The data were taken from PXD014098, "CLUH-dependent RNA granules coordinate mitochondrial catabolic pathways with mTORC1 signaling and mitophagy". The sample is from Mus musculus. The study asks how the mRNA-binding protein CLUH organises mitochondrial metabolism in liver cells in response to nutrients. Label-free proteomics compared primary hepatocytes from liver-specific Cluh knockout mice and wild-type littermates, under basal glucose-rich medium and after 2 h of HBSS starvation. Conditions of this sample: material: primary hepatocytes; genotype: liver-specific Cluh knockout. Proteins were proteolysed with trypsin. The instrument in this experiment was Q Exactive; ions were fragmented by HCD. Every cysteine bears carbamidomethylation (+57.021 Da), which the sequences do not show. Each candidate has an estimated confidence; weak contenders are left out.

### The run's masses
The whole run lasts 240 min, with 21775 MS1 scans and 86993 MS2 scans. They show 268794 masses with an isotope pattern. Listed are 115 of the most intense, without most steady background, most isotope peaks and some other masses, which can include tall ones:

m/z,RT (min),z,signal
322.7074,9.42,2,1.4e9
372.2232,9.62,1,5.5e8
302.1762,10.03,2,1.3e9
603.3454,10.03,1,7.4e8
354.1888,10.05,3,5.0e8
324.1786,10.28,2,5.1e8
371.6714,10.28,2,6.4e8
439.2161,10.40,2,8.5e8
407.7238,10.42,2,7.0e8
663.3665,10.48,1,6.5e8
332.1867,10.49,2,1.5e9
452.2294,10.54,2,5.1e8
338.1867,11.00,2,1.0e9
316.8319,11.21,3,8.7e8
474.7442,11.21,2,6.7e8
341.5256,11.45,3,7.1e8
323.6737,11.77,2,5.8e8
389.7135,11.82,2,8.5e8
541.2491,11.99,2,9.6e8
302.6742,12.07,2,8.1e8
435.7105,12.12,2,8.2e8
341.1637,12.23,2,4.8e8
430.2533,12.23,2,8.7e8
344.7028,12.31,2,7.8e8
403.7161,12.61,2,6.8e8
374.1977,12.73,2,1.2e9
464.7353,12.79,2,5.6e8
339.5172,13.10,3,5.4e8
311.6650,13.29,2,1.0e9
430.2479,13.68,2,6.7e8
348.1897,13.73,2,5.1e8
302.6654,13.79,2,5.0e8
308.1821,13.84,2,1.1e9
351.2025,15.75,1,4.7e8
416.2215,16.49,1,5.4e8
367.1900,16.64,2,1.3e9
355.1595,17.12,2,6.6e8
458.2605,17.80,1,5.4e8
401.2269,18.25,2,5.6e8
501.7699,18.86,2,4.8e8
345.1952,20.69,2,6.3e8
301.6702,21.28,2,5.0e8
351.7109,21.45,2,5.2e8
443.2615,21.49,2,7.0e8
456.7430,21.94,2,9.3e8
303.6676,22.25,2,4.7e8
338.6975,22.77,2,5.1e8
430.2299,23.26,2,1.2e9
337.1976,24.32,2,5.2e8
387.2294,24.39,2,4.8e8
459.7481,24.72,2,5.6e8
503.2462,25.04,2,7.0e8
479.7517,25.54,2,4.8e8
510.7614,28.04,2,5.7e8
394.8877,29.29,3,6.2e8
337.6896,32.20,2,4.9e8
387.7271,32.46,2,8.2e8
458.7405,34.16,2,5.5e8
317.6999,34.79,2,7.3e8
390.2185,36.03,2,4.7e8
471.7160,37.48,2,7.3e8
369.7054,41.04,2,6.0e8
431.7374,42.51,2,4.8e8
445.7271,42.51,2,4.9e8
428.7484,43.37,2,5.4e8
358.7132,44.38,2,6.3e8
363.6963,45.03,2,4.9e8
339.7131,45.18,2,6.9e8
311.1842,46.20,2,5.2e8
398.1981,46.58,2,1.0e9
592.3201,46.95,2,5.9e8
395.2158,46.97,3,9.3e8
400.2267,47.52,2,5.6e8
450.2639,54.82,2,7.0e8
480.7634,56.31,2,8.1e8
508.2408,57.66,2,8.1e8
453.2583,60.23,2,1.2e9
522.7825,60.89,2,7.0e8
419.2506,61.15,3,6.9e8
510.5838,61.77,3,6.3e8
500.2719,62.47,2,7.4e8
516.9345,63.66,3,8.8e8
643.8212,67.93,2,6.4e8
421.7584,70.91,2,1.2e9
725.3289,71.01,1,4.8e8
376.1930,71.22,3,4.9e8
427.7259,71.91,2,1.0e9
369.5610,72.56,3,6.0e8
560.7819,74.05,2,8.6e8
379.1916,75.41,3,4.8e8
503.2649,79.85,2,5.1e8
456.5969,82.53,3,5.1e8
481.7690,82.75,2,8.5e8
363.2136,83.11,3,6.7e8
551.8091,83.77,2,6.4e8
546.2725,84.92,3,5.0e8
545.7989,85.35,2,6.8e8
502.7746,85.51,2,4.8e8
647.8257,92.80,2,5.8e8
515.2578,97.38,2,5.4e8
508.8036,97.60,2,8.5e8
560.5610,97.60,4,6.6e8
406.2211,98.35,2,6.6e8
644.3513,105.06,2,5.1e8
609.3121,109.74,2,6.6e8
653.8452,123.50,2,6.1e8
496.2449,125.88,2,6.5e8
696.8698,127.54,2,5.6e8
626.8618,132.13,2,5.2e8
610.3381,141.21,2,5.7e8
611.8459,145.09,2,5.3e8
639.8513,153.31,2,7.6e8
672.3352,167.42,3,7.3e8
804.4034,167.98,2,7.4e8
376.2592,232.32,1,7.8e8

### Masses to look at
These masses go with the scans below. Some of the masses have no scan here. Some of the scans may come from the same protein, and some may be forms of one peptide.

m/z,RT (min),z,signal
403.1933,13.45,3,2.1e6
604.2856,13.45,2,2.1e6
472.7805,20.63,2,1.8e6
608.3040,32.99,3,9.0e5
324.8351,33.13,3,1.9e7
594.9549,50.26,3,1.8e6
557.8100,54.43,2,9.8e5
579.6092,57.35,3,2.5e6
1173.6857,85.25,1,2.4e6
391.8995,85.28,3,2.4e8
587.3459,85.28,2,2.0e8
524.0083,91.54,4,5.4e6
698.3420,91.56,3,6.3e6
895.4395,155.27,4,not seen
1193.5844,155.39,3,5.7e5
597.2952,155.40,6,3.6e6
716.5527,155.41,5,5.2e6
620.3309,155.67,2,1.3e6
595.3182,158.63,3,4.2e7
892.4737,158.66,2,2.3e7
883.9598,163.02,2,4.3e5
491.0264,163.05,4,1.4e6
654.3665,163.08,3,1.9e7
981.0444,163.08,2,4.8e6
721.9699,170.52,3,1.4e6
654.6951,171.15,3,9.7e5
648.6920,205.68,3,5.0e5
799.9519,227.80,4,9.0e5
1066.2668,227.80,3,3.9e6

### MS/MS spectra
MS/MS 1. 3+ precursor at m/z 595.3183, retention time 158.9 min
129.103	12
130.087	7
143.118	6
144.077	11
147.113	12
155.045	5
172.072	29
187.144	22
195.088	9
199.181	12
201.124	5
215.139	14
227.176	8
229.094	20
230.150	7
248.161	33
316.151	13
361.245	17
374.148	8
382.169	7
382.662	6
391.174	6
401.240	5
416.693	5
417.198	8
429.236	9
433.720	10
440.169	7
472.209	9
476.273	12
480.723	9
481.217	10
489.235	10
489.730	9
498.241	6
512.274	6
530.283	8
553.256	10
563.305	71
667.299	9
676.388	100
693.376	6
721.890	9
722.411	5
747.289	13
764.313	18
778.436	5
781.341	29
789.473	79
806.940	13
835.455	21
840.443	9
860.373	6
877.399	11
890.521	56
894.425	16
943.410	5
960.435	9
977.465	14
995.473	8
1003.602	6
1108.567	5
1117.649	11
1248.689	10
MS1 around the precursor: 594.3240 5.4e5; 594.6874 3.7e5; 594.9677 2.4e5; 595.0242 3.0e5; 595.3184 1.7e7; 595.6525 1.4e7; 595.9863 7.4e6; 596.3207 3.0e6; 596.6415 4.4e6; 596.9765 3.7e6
Interpreted peaks:
  147.113 y1
  248.161 y2
  361.245 y3
  476.273 y4
  563.305 y5
  676.388 y6
  789.473 y7
  890.521 y8
  1003.602 y9
  1117.649 y10
  1248.689 y11
  693.376 y12++
  721.890 y13++
  778.436 y14++
  806.940 y15++
  835.455 y16++
  172.072 b2
  229.094 b3
  667.299 b7
  781.341 b8
  391.174 b8++
  894.425 b9
  995.473 b10
  498.241 b10++
  1108.567 b11
  129.103 y1-H2O
  130.087 y1-NH3
  230.150 y2-H2O
  155.045 b2-NH3
  382.169 b5-NH3
  764.313 b8-NH3
  382.662 b8-NH3++
  877.399 b9-NH3
  977.465 b10-H2O
  489.235 b10-H2O++
  489.730 b10-NH3++
  144.077 a2
  187.144 int. IT-CO
  195.088 int. GH
  199.181 int. LL-CO
  201.124 int. LS
  215.139 int. IT
  227.176 int. LL
  316.151 int. LSD
  417.198 int. SDIT
  429.236 int. LLSD
  440.169 int. GHMN
Best candidate: NGGLGHMNITLLSDITK
P(correct): 0.99
From: Thioredoxin-dependent peroxide reductase, mitochondrial (Prdx3, P20108)

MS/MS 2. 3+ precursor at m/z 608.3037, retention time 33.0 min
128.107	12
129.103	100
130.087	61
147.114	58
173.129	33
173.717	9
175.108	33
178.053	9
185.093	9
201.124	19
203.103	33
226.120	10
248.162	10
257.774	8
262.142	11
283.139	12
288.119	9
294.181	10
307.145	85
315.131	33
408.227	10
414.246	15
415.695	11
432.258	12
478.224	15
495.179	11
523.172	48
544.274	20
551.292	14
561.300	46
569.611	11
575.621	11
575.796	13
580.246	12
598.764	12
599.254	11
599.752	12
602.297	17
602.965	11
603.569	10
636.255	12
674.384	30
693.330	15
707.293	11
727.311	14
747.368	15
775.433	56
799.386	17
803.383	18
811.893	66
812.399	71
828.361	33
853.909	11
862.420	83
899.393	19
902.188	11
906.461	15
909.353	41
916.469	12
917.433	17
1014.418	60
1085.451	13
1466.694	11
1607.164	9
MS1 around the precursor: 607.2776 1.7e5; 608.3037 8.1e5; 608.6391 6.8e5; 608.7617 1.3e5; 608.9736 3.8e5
Interpreted peaks:
  147.114 y1
  432.258 y3
  561.300 y4
  674.384 y5
  775.433 y6
  747.368 y12++
  811.893 y13++
  862.420 y14++
  201.124 b2
  917.433 b8
  129.103 y1-H2O
  130.087 y1-NH3
  414.246 y3-H2O
  544.274 y4-NH3
  803.383 y13-NH3++
  853.909 y14-NH3++
  173.129 a2
  602.297 p-H2O+++
  812.399 y13++ M+1
Best candidate: VTESRESQMTIEERK
P(correct): 0.99
From: Supervillin (Svil, Q8K4L3)

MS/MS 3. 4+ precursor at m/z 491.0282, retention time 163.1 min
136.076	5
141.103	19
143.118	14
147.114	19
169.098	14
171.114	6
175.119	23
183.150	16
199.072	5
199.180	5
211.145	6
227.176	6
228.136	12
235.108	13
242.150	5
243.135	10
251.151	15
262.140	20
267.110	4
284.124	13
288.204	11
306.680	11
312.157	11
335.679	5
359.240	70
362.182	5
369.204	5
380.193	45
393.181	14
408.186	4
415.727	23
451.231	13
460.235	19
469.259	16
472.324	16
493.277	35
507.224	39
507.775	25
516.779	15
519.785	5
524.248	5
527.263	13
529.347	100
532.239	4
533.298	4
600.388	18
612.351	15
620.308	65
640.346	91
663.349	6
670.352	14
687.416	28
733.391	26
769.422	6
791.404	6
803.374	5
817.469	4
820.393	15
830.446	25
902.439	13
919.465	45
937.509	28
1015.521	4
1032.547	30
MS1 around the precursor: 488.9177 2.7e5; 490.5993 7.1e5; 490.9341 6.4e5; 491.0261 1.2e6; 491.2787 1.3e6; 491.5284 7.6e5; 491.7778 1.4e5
Interpreted peaks:
  175.119 y1
  288.204 y2
  359.240 y3
  472.324 y4
  529.347 y5
  600.388 y6
  687.416 y7
  242.150 b2
  820.393 b7
  919.465 b8
  460.235 b8++
  1032.547 b9
  516.779 b9++
  312.157 b3-NH3
  803.374 b7-NH3
  902.439 b8-NH3
  451.231 b8-H2O++
  1015.521 b9-NH3
  507.775 b9-H2O++
  136.076 immonium Y
Best candidate: QISRDYGVLLESAGIALR
P(correct): 0.99
From: Thioredoxin-dependent peroxide reductase, mitochondrial (Prdx3, P20108)

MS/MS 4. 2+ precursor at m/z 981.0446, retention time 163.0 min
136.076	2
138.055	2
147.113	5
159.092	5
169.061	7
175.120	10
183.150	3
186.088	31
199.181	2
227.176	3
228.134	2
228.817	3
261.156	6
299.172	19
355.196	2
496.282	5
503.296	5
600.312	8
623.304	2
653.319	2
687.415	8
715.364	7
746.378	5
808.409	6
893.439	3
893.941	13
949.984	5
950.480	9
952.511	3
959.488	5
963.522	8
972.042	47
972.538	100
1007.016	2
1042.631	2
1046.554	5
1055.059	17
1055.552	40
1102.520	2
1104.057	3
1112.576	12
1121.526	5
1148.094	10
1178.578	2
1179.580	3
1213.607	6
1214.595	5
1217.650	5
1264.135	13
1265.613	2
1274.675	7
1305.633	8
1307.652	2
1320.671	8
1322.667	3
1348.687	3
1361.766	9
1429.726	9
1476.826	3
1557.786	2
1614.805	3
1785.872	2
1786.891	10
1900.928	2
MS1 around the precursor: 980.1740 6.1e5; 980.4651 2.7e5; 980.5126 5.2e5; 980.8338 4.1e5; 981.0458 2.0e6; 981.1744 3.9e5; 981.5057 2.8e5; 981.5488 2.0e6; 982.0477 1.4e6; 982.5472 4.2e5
Interpreted peaks:
  175.120 y1
  687.415 y7
  1042.631 y10
  1361.766 y13
  1476.826 y14
  600.312 b5
  1274.675 b11
  972.042 p-H2O++
  972.538 p-NH3++
  136.076 immonium Y
Best candidate: QISRDYGVLLESAGIALR
P(correct): 0.90
From: Thioredoxin-dependent peroxide reductase, mitochondrial (Prdx3, P20108)

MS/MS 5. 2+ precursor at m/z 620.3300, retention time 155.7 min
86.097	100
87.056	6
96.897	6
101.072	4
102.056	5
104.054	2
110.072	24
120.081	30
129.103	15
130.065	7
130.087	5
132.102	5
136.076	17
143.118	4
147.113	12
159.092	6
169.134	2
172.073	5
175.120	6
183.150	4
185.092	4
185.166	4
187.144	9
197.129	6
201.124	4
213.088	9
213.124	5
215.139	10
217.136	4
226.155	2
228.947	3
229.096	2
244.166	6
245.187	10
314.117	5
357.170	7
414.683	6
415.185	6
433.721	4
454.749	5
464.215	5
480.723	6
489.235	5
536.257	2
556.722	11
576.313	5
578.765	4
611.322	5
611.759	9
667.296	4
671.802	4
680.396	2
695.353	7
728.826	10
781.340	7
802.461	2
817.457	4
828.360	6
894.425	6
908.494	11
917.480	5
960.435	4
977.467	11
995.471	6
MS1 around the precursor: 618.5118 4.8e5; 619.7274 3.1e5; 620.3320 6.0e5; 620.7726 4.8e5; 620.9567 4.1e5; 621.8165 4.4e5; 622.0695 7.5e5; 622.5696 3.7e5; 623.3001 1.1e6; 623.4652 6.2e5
Against scan 1, the neutral mass is about 544.29 Da lighter. Recurring here: that scan's b2, b3, b7, b8, b9 and b10. Shifted by that mass: that scan's y6 to 132.102 (y1 here), y7 to 245.187 (y2 here).
Interpreted peaks:
  132.102 y1
  245.187 y2
  172.073 b2
  229.096 b3
  536.257 b6
  667.296 b7
  781.340 b8
  894.425 b9
  995.471 b10
  977.467 b10-H2O
  489.235 b10-H2O++
  87.056 a1
  611.322 p-H2O++
  86.097 immonium L/I
  104.054 immonium M
  110.072 immonium H
Best candidate: NGGLGHMNITLL
P(correct): 0.99
From: Thioredoxin-dependent peroxide reductase, mitochondrial (Prdx3, P20108)

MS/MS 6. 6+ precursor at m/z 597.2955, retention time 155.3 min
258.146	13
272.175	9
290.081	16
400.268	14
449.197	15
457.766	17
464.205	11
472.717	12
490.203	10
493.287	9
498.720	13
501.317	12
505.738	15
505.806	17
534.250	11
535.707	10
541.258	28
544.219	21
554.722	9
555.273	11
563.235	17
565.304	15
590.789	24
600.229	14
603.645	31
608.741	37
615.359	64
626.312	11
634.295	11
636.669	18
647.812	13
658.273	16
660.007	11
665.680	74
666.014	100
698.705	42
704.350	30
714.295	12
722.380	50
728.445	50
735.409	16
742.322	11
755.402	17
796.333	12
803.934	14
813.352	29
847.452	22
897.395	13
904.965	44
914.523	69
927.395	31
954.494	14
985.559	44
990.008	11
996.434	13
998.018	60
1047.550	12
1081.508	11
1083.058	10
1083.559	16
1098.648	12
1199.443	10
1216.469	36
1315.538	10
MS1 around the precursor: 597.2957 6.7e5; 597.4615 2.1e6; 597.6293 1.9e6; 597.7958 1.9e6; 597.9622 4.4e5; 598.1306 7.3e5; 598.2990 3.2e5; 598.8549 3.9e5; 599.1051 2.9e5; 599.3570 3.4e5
Interpreted peaks:
  400.268 y3
  501.317 y4
  615.359 y5
  728.445 y6
  914.523 y7
  457.766 y7++
  985.559 y8
  493.287 y8++
  1098.648 y9
  735.409 y12++
  803.934 y13++
  847.452 y14++
  565.304 y14+++
  904.965 y15++
  603.645 y15+++
  954.494 y16++
  636.669 y16+++
  998.018 y17++
  665.680 y17+++
  1047.550 y18++
  698.705 y18+++
  1083.058 y19++
  722.380 y19+++
  755.402 y20+++
  714.295 b6
  813.352 b7
  927.395 b8
  464.205 b8++
  544.219 b9++
  1216.469 b10
  608.741 b10++
  1315.538 b11
  658.273 b11++
  796.333 b7-NH3
  535.707 b9-NH3++
  1199.443 b10-NH3
  600.229 b10-NH3++
  258.146 int. AVS
  290.081 int. CE
  666.014 y17+++ M+1
  1083.559 y19++ M+1
Best candidate: ANEFHDVNCEVVAVSVDSHFSHLAWINTPRK
P(correct): 0.99
From: Thioredoxin-dependent peroxide reductase, mitochondrial (Prdx3, P20108)

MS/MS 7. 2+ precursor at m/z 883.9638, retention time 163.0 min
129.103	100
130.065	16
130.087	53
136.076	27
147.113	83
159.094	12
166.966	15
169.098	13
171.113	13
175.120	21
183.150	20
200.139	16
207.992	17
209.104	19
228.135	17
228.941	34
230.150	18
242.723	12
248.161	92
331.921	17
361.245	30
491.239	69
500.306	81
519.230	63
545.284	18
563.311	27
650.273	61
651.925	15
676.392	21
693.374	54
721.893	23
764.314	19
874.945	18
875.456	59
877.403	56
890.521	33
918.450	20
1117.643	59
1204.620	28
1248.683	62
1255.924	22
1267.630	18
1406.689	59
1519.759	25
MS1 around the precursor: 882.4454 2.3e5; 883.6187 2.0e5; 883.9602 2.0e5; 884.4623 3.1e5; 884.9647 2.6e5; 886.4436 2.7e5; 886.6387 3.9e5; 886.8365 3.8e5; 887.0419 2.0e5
Against scan 1, this peptide measures about 17.02 Da lighter. The peaks in common include scan 1's y3, y5, y6, y8, y10, y11, y12++ and y13++. Shifted by that mass: that scan's b7 to 650.273, b8 to 764.314, b9 to 877.403.
Interpreted peaks:
  147.113 y1
  248.161 y2
  361.245 y3
  563.311 y5
  676.392 y6
  890.521 y8
  1117.643 y10
  1248.683 y11
  693.374 y12++
  721.893 y13++
  519.230 b6
  650.273 b7
  764.314 b8
  877.403 b9
  1204.620 b12
  1406.689 b14
  1519.759 b15
  129.103 y1-H2O
  130.087 y1-NH3
  230.150 y2-H2O
  545.284 y5-H2O
  491.239 a6
  874.945 p-H2O++
  875.456 p-NH3++
  171.113 int. GL
  200.139 int. NI-CO
  228.135 int. NI
Best candidate: N(-17.03)GGLGHMNITLLSDITK
P(correct): 0.70
From: Thioredoxin-dependent peroxide reductase, mitochondrial (Prdx3, P20108), if the peptide is right

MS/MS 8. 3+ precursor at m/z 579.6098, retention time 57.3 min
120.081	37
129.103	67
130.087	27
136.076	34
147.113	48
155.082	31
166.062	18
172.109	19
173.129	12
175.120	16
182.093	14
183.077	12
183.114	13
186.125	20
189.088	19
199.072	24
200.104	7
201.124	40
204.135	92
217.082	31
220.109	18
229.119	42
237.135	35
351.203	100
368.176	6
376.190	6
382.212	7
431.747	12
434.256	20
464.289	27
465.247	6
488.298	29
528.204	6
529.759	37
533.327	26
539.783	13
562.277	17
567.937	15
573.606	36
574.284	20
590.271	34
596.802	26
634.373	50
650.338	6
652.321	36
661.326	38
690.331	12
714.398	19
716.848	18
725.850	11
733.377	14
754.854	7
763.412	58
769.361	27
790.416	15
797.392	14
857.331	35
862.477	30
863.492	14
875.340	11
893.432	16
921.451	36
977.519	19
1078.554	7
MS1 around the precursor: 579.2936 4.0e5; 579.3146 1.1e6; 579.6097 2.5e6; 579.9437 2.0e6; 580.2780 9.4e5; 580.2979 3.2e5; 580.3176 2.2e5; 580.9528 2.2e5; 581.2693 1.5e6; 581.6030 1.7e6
Interpreted peaks:
  147.113 y1
  434.256 y3
  533.327 y4
  634.373 y5
  763.412 y6
  382.212 y6++
  862.477 y7
  431.747 y7++
  977.519 y8
  1078.554 y9
  539.783 y9++
  596.802 y10++
  661.326 y11++
  725.850 y12++
  769.361 y13++
  200.104 b2
  875.340 b8
  129.103 y1-H2O
  130.087 y1-NH3
  652.321 y11-H2O++
  716.848 y12-H2O++
  182.093 b2-H2O
  183.077 b2-NH3
  528.204 b5-NH3
  857.331 b8-H2O
  172.109 a2
  573.606 p-H2O+++
Best candidate: QASEENTDVETVMRK
P(correct): 0.99
From: Supervillin (Svil, Q8K4L3)

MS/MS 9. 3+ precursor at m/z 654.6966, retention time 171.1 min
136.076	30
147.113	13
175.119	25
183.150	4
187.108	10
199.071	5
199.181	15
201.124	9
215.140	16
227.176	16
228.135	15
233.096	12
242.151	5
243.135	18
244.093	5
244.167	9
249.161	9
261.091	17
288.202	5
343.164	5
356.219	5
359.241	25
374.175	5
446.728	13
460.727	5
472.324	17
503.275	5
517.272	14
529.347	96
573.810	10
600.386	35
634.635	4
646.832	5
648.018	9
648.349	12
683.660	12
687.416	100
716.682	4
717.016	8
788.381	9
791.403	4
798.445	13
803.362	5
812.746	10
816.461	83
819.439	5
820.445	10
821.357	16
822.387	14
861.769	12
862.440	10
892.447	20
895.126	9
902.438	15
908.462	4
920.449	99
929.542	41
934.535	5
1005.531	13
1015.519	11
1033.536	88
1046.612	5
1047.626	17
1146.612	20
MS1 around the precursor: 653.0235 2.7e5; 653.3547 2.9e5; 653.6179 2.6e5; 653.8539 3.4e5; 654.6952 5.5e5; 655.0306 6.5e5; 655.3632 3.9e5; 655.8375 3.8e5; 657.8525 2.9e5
Compared with scan 3, this peptide measures about 0.98 Da heavier. Shared peaks include that scan's y1, y2, y3, y4, y5, y6 and y7. Moved by the same mass, divided by the ion's charge: that scan's b2 to 243.135, b8 to 920.449, b8++ to 460.727, b9 to 1033.536, b9++ to 517.272.
Interpreted peaks:
  175.119 y1
  288.202 y2
  359.241 y3
  472.324 y4
  529.347 y5
  600.386 y6
  687.416 y7
  816.461 y8
  929.542 y9
  243.135 b2
  920.449 b8
  460.727 b8++
  1033.536 b9
  517.272 b9++
  1146.612 b10
  573.810 b10++
  798.445 y8-H2O
  374.175 b6-NH3++
  803.362 b7-H2O
  902.438 b8-H2O
  1015.519 b9-H2O
  215.140 a2
  199.181 int. LL-CO
  201.124 int. IS
  227.176 int. LL
  242.151 int. AGI
  356.219 int. LLE
  136.076 immonium Y
Best candidate: Q(+0.98)ISRDYGVLLESAGIALR
P(correct): 0.95
From: Thioredoxin-dependent peroxide reductase, mitochondrial (Prdx3, P20108)

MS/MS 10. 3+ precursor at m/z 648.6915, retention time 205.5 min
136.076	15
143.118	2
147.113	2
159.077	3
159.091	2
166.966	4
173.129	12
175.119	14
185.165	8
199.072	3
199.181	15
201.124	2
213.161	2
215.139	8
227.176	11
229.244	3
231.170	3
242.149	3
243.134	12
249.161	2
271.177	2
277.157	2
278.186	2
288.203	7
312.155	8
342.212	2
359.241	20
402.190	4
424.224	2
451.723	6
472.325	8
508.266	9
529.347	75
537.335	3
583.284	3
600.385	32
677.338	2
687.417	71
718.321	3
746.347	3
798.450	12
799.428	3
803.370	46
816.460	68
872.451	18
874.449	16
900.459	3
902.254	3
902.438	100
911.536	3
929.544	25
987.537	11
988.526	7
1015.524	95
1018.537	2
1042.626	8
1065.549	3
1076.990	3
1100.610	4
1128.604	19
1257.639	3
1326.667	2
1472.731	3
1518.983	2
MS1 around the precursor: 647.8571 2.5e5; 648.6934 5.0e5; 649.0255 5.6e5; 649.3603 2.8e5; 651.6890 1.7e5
Compared with scan 4, this peptide measures about 17.02 Da lighter. Shared peaks include scan 4's y1, y7 and y10. Moved by the same mass: scan 4's b5 to 583.284, b11 to 1257.639.
Interpreted peaks:
  175.119 y1
  288.203 y2
  359.241 y3
  472.325 y4
  529.347 y5
  600.385 y6
  687.417 y7
  816.460 y8
  929.544 y9
  1042.626 y10
  312.155 b3
  583.284 b5
  746.347 b6
  803.370 b7
  402.190 b7++
  902.438 b8
  451.723 b8++
  1015.524 b9
  508.266 b9++
  1128.604 b10
  1257.639 b11
  1472.731 b14
  271.177 y2-NH3
  342.212 y3-NH3
  798.450 y8-H2O
  799.428 y8-NH3
  911.536 y9-H2O
  1326.667 b12-H2O
  874.449 a8
  1100.610 a10
  159.077 int. SA
  173.129 int. IS-CO
  185.165 int. VL-CO
  199.181 int. LL-CO
  201.124 int. IS
  213.161 int. VL
  215.139 int. LE-CO
  227.176 int. LL
  242.149 int. AGI
  243.134 int. LE
  136.076 immonium Y
Best candidate: (-17.03)-QISRDYGVLLESAGIALR
P(correct): 0.99
From: Thioredoxin-dependent peroxide reductase, mitochondrial (Prdx3, P20108)

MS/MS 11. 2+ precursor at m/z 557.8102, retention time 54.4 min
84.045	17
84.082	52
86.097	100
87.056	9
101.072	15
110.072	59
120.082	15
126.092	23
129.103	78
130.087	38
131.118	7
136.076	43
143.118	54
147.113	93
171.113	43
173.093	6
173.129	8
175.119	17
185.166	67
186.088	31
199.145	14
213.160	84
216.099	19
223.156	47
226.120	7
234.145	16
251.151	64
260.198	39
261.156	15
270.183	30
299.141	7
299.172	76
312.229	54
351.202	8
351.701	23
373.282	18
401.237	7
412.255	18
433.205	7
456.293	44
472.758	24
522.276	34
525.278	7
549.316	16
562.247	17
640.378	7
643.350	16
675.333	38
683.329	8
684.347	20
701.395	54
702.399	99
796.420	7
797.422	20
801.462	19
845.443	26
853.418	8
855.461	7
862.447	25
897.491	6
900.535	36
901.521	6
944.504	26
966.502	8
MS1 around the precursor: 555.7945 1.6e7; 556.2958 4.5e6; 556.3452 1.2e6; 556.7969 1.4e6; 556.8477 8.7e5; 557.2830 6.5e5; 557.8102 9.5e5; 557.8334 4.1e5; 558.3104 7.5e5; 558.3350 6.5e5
Interpreted peaks: none
Best candidate: no reliable match

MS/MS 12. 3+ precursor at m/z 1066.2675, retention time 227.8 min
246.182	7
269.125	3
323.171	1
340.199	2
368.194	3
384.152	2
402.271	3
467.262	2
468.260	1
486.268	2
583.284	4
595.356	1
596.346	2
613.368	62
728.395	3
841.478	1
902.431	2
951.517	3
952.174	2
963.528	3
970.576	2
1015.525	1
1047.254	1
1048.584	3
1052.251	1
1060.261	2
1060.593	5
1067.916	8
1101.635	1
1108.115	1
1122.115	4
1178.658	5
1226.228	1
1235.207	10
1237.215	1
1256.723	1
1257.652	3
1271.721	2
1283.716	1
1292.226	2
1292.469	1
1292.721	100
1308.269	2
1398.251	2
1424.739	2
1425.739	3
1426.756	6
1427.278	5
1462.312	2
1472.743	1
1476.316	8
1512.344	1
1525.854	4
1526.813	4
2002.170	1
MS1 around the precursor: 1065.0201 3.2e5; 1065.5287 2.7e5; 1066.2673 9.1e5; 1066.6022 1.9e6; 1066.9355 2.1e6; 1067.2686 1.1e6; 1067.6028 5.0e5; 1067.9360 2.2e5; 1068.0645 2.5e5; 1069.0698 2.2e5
Against scan 10, the neutral mass is about 1252.73 Da heavier. Recurring here: scan 10's b5, b8, b9, b11 and b14.
Interpreted peaks:
  246.182 y2
  402.271 y4
  613.368 y6
  728.395 y7
  841.478 y8
  1101.635 y10
  970.576 y19++
  1226.228 y24++
  468.260 b4
  583.284 b5
  902.431 b8
  1015.525 b9
  1257.652 b11
  1472.743 b14
  963.528 b18++
  1048.584 b20++
  1122.115 b21++
  1178.658 b22++
  1235.207 b23++
  1292.721 b24++
  1398.251 b26++
  1426.756 b27++
  1476.316 b28++
  1525.854 b29++
  596.346 y6-NH3
  1283.716 b24-H2O++
  1060.261 p-H2O+++
  1060.593 p-NH3+++
  269.125 int. PNG
  368.194 int. PNGV
  384.152 int. DPNG
  467.262 int. PNGVV
Best candidate: (-17.03)-QISRDYGVLLESAGIALRGLFIIDPNGVVK
P(correct): 0.99
From: Thioredoxin-dependent peroxide reductase, mitochondrial (Prdx3, P20108)

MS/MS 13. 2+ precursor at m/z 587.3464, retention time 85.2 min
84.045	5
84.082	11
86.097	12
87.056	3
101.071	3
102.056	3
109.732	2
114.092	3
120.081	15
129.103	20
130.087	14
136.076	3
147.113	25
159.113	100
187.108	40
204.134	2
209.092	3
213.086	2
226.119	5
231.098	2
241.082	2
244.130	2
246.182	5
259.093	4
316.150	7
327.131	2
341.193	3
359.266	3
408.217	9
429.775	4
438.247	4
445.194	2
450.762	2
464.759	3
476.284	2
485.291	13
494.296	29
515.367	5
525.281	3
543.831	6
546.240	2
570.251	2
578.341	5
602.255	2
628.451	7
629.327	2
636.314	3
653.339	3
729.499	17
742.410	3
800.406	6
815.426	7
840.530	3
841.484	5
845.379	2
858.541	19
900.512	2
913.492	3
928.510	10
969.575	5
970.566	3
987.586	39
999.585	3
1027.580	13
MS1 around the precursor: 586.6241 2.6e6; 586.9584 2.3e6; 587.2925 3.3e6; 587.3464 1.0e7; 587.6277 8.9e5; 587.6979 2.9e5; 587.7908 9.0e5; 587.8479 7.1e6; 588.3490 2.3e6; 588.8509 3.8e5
Interpreted peaks:
  147.113 y1
  246.182 y2
  359.266 y3
  515.367 y4
  628.451 y5
  729.499 y6
  858.541 y7
  429.775 y7++
  987.586 y8
  494.296 y8++
  543.831 y9++
  187.108 b2
  316.150 b3
  445.194 b4
  546.240 b5
  815.426 b7
  408.217 b7++
  928.510 b8
  464.759 b8++
  1027.580 b9
  129.103 y1-H2O
  130.087 y1-NH3
  840.530 y7-H2O
  969.575 y8-H2O
  970.566 y8-NH3
  485.291 y8-H2O++
  159.113 a2
  900.512 a8
  999.585 a9
  578.341 p-H2O++
  213.086 int. ET-H2O
  231.098 int. ET
  241.082 int. EE-H2O
  259.093 int. EE
  84.045 immonium E-H2O
  84.082 immonium K-NH3
  86.097 immonium L/I
  102.056 immonium E
Best candidate: SVEETLRLVK
P(correct): 0.99
From: Thioredoxin-dependent peroxide reductase, mitochondrial (Prdx3, P20108)

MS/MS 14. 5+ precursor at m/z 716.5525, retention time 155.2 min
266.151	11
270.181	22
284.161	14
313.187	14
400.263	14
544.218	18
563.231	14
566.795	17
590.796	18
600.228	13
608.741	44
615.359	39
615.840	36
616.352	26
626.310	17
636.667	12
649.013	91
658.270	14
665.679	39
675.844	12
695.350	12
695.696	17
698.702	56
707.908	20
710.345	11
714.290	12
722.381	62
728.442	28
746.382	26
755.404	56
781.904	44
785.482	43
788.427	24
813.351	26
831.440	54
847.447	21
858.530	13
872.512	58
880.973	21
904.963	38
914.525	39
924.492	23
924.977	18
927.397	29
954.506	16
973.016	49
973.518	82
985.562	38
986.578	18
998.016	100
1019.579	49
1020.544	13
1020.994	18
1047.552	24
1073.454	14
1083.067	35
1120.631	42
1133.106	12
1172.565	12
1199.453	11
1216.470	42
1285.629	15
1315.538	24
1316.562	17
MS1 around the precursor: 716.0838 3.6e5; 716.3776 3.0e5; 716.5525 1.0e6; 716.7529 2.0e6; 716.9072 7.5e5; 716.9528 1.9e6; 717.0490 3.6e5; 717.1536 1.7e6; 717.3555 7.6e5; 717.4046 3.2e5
Same neutral mass as scan 6, in a different charge state and at about the same time. Shared peaks include scan 6's y16+++, y17++, y17+++, y18++, y18+++, y19++, y19+++ and y20+++.
Interpreted peaks:
  400.263 y3
  615.359 y5
  728.442 y6
  914.525 y7
  985.562 y8
  847.447 y14++
  904.963 y15++
  954.506 y16++
  636.667 y16+++
  998.016 y17++
  665.679 y17+++
  1047.552 y18++
  698.702 y18+++
  1083.067 y19++
  722.381 y19+++
  755.404 y20+++
  788.427 y21+++
  831.440 y22+++
  714.290 b6
  813.351 b7
  927.397 b8
  544.218 b9++
  1216.470 b10
  608.741 b10++
  1315.538 b11
  658.270 b11++
  1199.453 b10-NH3
  600.228 b10-NH3++
  270.181 int. VVA
Best candidate: ANEFHDVNCEVVAVSVDSHFSHLAWINTPRK
P(correct): 0.99
From: Thioredoxin-dependent peroxide reductase, mitochondrial (Prdx3, P20108)

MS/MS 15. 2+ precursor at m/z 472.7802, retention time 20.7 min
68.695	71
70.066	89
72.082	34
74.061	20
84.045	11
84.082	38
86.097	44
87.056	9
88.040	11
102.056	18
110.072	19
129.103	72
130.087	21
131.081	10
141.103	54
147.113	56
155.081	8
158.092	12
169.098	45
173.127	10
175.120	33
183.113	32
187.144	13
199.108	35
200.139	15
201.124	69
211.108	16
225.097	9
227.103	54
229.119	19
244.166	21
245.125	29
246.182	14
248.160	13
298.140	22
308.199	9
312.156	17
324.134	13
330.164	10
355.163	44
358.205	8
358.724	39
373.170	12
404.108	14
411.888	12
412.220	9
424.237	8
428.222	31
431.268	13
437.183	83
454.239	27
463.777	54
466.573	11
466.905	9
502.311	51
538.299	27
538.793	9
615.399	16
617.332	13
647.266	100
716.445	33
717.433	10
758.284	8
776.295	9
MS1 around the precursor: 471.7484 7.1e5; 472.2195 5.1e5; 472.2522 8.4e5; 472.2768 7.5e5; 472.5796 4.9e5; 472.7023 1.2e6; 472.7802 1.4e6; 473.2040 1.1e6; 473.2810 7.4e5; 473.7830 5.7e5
Interpreted peaks:
  147.113 y1
  431.268 y3
  502.311 y4
  615.399 y5
  308.199 y5++
  716.445 y6
  358.724 y6++
  229.119 b2
  330.164 b3
  129.103 y1-H2O
  130.087 y1-NH3
  211.108 b2-H2O
  312.156 b3-H2O
  102.056 a1
  201.124 a2
  463.777 p-H2O++
  72.082 immonium V
  74.061 immonium T
  84.045 immonium E-H2O
  84.082 immonium K-NH3
  86.097 immonium L/I
Best candidate: EVTLAQRK
P(correct): 0.80
From: Supervillin (Svil, Q8K4L3), if the peptide is right

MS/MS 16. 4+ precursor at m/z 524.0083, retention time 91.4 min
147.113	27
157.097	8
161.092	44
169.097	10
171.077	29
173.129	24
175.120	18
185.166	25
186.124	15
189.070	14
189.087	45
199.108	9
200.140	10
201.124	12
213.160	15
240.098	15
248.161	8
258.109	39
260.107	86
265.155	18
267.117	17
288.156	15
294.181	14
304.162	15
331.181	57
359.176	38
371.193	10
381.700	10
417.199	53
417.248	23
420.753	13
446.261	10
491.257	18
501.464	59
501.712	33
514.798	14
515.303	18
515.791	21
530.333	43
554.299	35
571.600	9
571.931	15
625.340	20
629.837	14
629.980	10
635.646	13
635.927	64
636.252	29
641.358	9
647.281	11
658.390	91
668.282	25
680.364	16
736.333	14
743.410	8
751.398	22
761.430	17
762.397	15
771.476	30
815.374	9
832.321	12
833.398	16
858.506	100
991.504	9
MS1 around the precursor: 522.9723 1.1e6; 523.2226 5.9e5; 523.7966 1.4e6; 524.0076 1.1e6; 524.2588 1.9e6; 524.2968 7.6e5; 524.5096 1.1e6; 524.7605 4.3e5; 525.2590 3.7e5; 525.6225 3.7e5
Interpreted peaks:
  147.113 y1
  294.181 y2
  554.299 y4
  625.340 y5
  762.397 y6
  381.700 y6++
  991.504 y8
  629.837 y11++
  680.364 y12++
  635.646 y17+++
  189.087 b2
  171.077 b2-H2O
  258.109 b3-H2O
  161.092 a2
Best candidate: STSSSFHTPAVTQHAPYFK
P(correct): 0.99
From: Thioredoxin-dependent peroxide reductase, mitochondrial (Prdx3, P20108)

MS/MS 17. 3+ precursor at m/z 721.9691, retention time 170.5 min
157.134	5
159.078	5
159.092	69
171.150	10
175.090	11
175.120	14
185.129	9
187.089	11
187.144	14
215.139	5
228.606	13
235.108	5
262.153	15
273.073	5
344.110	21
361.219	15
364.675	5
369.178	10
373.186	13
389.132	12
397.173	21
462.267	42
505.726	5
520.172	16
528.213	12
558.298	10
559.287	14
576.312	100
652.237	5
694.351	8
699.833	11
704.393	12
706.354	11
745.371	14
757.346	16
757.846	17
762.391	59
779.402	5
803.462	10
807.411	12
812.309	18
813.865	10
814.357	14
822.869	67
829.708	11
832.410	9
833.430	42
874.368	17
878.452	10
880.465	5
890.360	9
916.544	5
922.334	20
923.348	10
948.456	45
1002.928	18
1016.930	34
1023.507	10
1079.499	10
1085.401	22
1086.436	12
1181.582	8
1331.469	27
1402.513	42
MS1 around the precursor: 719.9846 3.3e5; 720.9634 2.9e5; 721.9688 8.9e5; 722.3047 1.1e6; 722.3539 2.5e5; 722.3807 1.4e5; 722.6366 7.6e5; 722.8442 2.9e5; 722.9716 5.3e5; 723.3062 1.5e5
Interpreted peaks: none
Best candidate: not identified

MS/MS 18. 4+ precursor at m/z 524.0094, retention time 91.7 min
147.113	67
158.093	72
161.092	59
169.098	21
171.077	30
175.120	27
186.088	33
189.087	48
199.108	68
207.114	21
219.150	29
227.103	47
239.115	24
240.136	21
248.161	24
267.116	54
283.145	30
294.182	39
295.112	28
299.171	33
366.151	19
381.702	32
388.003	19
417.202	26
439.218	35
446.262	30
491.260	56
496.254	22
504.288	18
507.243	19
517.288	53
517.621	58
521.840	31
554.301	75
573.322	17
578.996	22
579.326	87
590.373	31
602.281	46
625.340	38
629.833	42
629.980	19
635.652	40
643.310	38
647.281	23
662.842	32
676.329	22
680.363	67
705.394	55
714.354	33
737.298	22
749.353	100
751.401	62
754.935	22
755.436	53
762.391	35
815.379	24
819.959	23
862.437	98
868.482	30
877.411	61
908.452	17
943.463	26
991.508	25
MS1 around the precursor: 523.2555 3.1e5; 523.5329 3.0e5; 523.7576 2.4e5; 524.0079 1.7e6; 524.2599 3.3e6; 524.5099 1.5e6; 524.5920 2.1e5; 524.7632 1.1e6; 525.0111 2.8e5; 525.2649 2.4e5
Same precursor as scan 16 and at about the same time. Shared peaks include that scan's y4, y5, y6, y6++, y8, y11++, y12++ and y17+++.
Interpreted peaks:
  147.113 y1
  294.182 y2
  554.301 y4
  625.340 y5
  762.391 y6
  381.702 y6++
  991.508 y8
  496.254 y8++
  629.833 y11++
  680.363 y12++
  635.652 y17+++
  189.087 b2
  602.281 b12++
  171.077 b2-H2O
  161.092 a2
Best candidate: STSSSFHTPAVTQHAPYFK
P(correct): 0.99
From: Thioredoxin-dependent peroxide reductase, mitochondrial (Prdx3, P20108)

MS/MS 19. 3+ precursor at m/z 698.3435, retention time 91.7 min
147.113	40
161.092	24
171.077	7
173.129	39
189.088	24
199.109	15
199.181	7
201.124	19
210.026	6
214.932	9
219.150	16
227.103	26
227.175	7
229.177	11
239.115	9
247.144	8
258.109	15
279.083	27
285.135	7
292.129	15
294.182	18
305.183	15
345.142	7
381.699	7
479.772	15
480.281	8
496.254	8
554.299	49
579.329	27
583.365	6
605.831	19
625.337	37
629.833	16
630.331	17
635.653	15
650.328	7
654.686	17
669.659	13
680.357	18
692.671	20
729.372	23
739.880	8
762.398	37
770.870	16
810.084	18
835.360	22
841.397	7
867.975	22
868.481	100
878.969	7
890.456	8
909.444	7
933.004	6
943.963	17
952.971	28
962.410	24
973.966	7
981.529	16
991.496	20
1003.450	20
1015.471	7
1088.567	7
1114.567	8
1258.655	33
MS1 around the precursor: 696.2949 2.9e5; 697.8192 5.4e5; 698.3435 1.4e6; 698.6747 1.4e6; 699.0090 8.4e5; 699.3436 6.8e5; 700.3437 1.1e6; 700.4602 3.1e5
Same neutral mass as scan 18, in a different charge state and at about the same time. Shared peaks include scan 18's y5, y6, y6++, y8, y8++, y11++, y12++ and y17+++.
Interpreted peaks:
  147.113 y1
  294.182 y2
  554.299 y4
  625.337 y5
  762.398 y6
  381.699 y6++
  890.456 y7
  991.496 y8
  496.254 y8++
  1258.655 y11
  629.833 y11++
  680.357 y12++
  909.444 y16++
  952.971 y17++
  635.653 y17+++
  189.088 b2
  835.360 b8
  1003.450 b10
  973.966 b18++
  739.880 y13-H2O++
  943.963 y17-H2O++
  171.077 b2-H2O
  258.109 b3-H2O
  345.142 b4-H2O
  161.092 a2
  692.671 p-NH3+++
  173.129 int. VT-CO
  199.109 int. TP
  201.124 int. VT
  239.115 int. HT
  285.135 int. FH
  630.331 y11++ M+1
Best candidate: STSSSFHTPAVTQHAPYFK
P(correct): 0.99
From: Thioredoxin-dependent peroxide reductase, mitochondrial (Prdx3, P20108)

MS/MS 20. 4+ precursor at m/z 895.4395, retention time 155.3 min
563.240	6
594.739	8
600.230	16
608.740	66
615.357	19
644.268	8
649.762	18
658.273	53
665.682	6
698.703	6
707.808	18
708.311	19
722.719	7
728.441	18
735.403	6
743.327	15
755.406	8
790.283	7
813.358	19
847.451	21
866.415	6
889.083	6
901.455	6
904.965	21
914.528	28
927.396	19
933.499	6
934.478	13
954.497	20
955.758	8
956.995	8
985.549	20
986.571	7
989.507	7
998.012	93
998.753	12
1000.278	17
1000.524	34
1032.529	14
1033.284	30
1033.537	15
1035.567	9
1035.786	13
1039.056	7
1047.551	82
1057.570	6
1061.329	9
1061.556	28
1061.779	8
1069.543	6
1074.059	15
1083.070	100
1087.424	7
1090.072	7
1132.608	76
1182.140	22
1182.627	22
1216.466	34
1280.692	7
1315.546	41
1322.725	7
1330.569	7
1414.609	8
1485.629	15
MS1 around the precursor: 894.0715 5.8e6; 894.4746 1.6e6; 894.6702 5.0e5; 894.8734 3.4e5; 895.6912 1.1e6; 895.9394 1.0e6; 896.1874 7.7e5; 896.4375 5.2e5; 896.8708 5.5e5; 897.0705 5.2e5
Same neutral mass as scan 6, at another charge and at about the same time. The peaks in common include that scan's y15++, y16++, y17++, y17+++, y18++, y18+++, y19++ and y20+++.
Interpreted peaks:
  615.357 y5
  728.441 y6
  914.528 y7
  985.549 y8
  1322.725 y11
  735.403 y12++
  847.451 y14++
  904.965 y15++
  954.497 y16++
  998.012 y17++
  665.682 y17+++
  1047.551 y18++
  698.703 y18+++
  1083.070 y19++
  1132.608 y20++
  755.406 y20+++
  1182.140 y21++
  813.358 b7
  927.396 b8
  1087.424 b9
  1216.466 b10
  608.740 b10++
  1315.546 b11
  658.273 b11++
  1414.609 b12
  707.808 b12++
  1485.629 b13
  743.327 b13++
  889.083 b24+++
  989.507 y17-NH3++
  1074.059 y19-H2O++
  600.230 b10-NH3++
  649.762 b11-NH3++
  708.311 b12++ M+1
Best candidate: ANEFHDVNCEVVAVSVDSHFSHLAWINTPRK
P(correct): 0.99
From: Thioredoxin-dependent peroxide reductase, mitochondrial (Prdx3, P20108)

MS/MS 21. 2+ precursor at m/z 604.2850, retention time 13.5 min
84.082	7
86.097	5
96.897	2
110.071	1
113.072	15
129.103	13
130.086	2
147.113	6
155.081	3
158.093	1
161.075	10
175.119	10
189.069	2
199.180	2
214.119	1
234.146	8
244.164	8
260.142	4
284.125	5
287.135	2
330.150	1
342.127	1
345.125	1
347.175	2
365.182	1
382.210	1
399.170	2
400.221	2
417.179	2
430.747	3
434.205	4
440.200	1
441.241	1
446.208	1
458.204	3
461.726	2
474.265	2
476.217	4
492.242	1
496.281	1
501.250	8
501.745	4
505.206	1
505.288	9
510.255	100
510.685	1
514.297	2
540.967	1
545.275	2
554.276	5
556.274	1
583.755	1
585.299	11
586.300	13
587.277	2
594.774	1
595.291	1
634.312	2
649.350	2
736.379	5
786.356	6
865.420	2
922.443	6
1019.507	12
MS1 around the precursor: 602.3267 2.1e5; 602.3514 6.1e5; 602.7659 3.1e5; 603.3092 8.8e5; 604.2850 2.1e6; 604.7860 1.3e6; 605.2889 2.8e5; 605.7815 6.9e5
Interpreted peaks:
  147.113 y1
  234.146 y2
  649.350 y6
  736.379 y7
  865.420 y8
  922.443 y9
  461.726 y9++
  1019.507 y10
  510.255 y10++
  189.069 b2
  129.103 y1-H2O
  130.086 y1-NH3
  501.250 y10-H2O++
  501.745 y10-NH3++
  161.075 a2
  595.291 p-H2O++
  155.081 int. PG
  284.125 int. PGE
  556.274 int. PGESGK
  84.082 immonium K-NH3
Best candidate: GMPGESGKTESK
P(correct): 0.99
From: Supervillin (Svil, Q8K4L3)

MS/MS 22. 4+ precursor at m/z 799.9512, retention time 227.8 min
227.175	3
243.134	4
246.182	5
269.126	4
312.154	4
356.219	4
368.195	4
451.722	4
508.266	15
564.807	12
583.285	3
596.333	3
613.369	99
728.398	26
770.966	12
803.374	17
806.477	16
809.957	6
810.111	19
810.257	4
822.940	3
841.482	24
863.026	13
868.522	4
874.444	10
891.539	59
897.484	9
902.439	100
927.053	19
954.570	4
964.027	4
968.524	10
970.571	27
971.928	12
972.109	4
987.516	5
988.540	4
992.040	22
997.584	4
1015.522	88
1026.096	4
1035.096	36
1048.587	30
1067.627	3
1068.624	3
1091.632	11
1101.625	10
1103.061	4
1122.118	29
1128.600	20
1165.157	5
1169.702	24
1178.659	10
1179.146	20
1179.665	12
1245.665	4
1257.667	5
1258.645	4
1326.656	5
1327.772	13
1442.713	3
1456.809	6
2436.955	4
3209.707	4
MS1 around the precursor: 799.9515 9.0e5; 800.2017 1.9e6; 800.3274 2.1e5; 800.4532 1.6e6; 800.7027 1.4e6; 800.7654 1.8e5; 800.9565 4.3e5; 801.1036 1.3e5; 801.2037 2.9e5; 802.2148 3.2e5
Same neutral mass as scan 12, in a different charge state and at about the same time. Recurring here: scan 12's b21++, b22++, y2, y6, y7, y8, y10 and y19++.
Interpreted peaks:
  246.182 y2
  613.369 y6
  728.398 y7
  841.482 y8
  954.570 y9
  1101.625 y10
  770.966 y14++
  806.477 y15++
  863.026 y16++
  891.539 y17++
  927.053 y18++
  970.571 y19++
  1035.096 y20++
  1091.632 y21++
  312.154 b3
  583.285 b5
  803.374 b7
  902.439 b8
  451.722 b8++
  1015.522 b9
  508.266 b9++
  1128.600 b10
  564.807 b10++
  992.040 b19++
  1048.587 b20++
  1122.118 b21++
  1178.659 b22++
  1026.096 y20-H2O++
  874.444 a8
  227.175 int. LL
  243.134 int. LE
  269.126 int. PNG
  356.219 int. LLE
  368.195 int. PNGV
Best candidate: (-17.03)-QISRDYGVLLESAGIALRGLFIIDPNGVVK
P(correct): 0.99
From: Thioredoxin-dependent peroxide reductase, mitochondrial (Prdx3, P20108)

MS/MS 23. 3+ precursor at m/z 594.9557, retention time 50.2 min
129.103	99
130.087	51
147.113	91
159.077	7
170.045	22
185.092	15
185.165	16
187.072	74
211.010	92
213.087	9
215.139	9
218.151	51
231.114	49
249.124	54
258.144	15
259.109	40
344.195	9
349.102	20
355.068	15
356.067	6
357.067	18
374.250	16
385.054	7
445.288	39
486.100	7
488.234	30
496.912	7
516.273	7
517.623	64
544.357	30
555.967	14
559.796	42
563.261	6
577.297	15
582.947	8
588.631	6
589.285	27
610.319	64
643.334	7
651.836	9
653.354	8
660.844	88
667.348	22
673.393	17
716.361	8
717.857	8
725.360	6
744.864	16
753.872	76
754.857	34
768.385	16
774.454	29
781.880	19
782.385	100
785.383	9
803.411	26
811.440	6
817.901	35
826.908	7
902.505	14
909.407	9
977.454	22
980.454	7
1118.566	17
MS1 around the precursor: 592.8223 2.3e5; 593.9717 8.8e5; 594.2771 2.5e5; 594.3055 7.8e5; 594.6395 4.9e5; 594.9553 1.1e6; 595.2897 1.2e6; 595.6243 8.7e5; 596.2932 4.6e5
Interpreted peaks:
  147.113 y1
  374.250 y3
  445.288 y4
  544.357 y5
  673.393 y6
  774.454 y7
  902.505 y8
  516.273 y9++
  1118.566 y10
  559.796 y10++
  610.319 y11++
  660.844 y12++
  725.360 y13++
  753.872 y14++
  129.103 y1-H2O
  130.087 y1-NH3
  651.836 y12-H2O++
  716.361 y13-H2O++
  744.864 y14-H2O++
  259.109 b2-H2O
  249.124 a2
  589.285 p-NH3+++
  159.077 int. GE-CO
  187.072 int. GE
Best candidate: EFGETTSEQTEVAARK
P(correct): 0.99
From: Supervillin (Svil, Q8K4L3)

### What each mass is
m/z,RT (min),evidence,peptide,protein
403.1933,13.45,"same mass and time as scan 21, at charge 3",GMPGESGKTESK,Svil
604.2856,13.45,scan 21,GMPGESGKTESK,Svil
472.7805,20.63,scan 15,EVTLAQRK (uncertain),"Svil, if the peptide is right"
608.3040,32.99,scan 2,VTESRESQMTIEERK,Svil
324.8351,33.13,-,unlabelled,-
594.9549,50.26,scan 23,EFGETTSEQTEVAARK,Svil
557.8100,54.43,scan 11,unlabelled,-
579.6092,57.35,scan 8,QASEENTDVETVMRK,Svil
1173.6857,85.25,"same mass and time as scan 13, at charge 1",SVEETLRLVK,Prdx3
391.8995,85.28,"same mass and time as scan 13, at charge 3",SVEETLRLVK,Prdx3
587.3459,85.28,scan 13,SVEETLRLVK,Prdx3
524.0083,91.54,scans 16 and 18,STSSSFHTPAVTQHAPYFK,Prdx3
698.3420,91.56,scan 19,STSSSFHTPAVTQHAPYFK,Prdx3
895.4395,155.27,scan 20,ANEFHDVNCEVVAVSVDSHFSHLAWINTPRK,Prdx3
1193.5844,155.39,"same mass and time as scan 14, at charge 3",ANEFHDVNCEVVAVSVDSHFSHLAWINTPRK,Prdx3
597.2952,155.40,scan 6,ANEFHDVNCEVVAVSVDSHFSHLAWINTPRK,Prdx3
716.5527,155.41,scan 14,ANEFHDVNCEVVAVSVDSHFSHLAWINTPRK,Prdx3
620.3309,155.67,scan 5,NGGLGHMNITLL,Prdx3
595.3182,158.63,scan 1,NGGLGHMNITLLSDITK,Prdx3
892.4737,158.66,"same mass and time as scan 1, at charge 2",NGGLGHMNITLLSDITK,Prdx3
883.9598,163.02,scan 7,N(-17.03)GGLGHMNITLLSDITK (uncertain),"Prdx3, if the peptide is right"
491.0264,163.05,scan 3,QISRDYGVLLESAGIALR,Prdx3
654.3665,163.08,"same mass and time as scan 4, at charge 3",QISRDYGVLLESAGIALR,Prdx3
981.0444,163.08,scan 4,QISRDYGVLLESAGIALR,Prdx3
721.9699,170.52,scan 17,unlabelled,-
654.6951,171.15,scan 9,Q(+0.98)ISRDYGVLLESAGIALR,Prdx3
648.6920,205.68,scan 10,(-17.03)-QISRDYGVLLESAGIALR,Prdx3
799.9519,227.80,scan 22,(-17.03)-QISRDYGVLLESAGIALRGLFIIDPNGVVK,Prdx3
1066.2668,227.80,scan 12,(-17.03)-QISRDYGVLLESAGIALRGLFIIDPNGVVK,Prdx3

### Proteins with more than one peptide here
- Scans 1, 3, 4, 5, 6, 9, 10, 12, 13, 14, 16, 18, 19, 20 and 22: 7 peptides of Thioredoxin-dependent peroxide reductase, mitochondrial (Prdx3, P20108). These scans cover residues 56-74, 120-197 and 209-218 of its 257 residues. Scan 7 may belong here too.
- Scans 2, 8, 21 and 23: 4 peptides of Supervillin (Svil, Q8K4L3). These scans cover residues 899-910, 995-1009, 1014-1029 and 1130-1144 of its 2170 residues. Scan 15 may belong here too.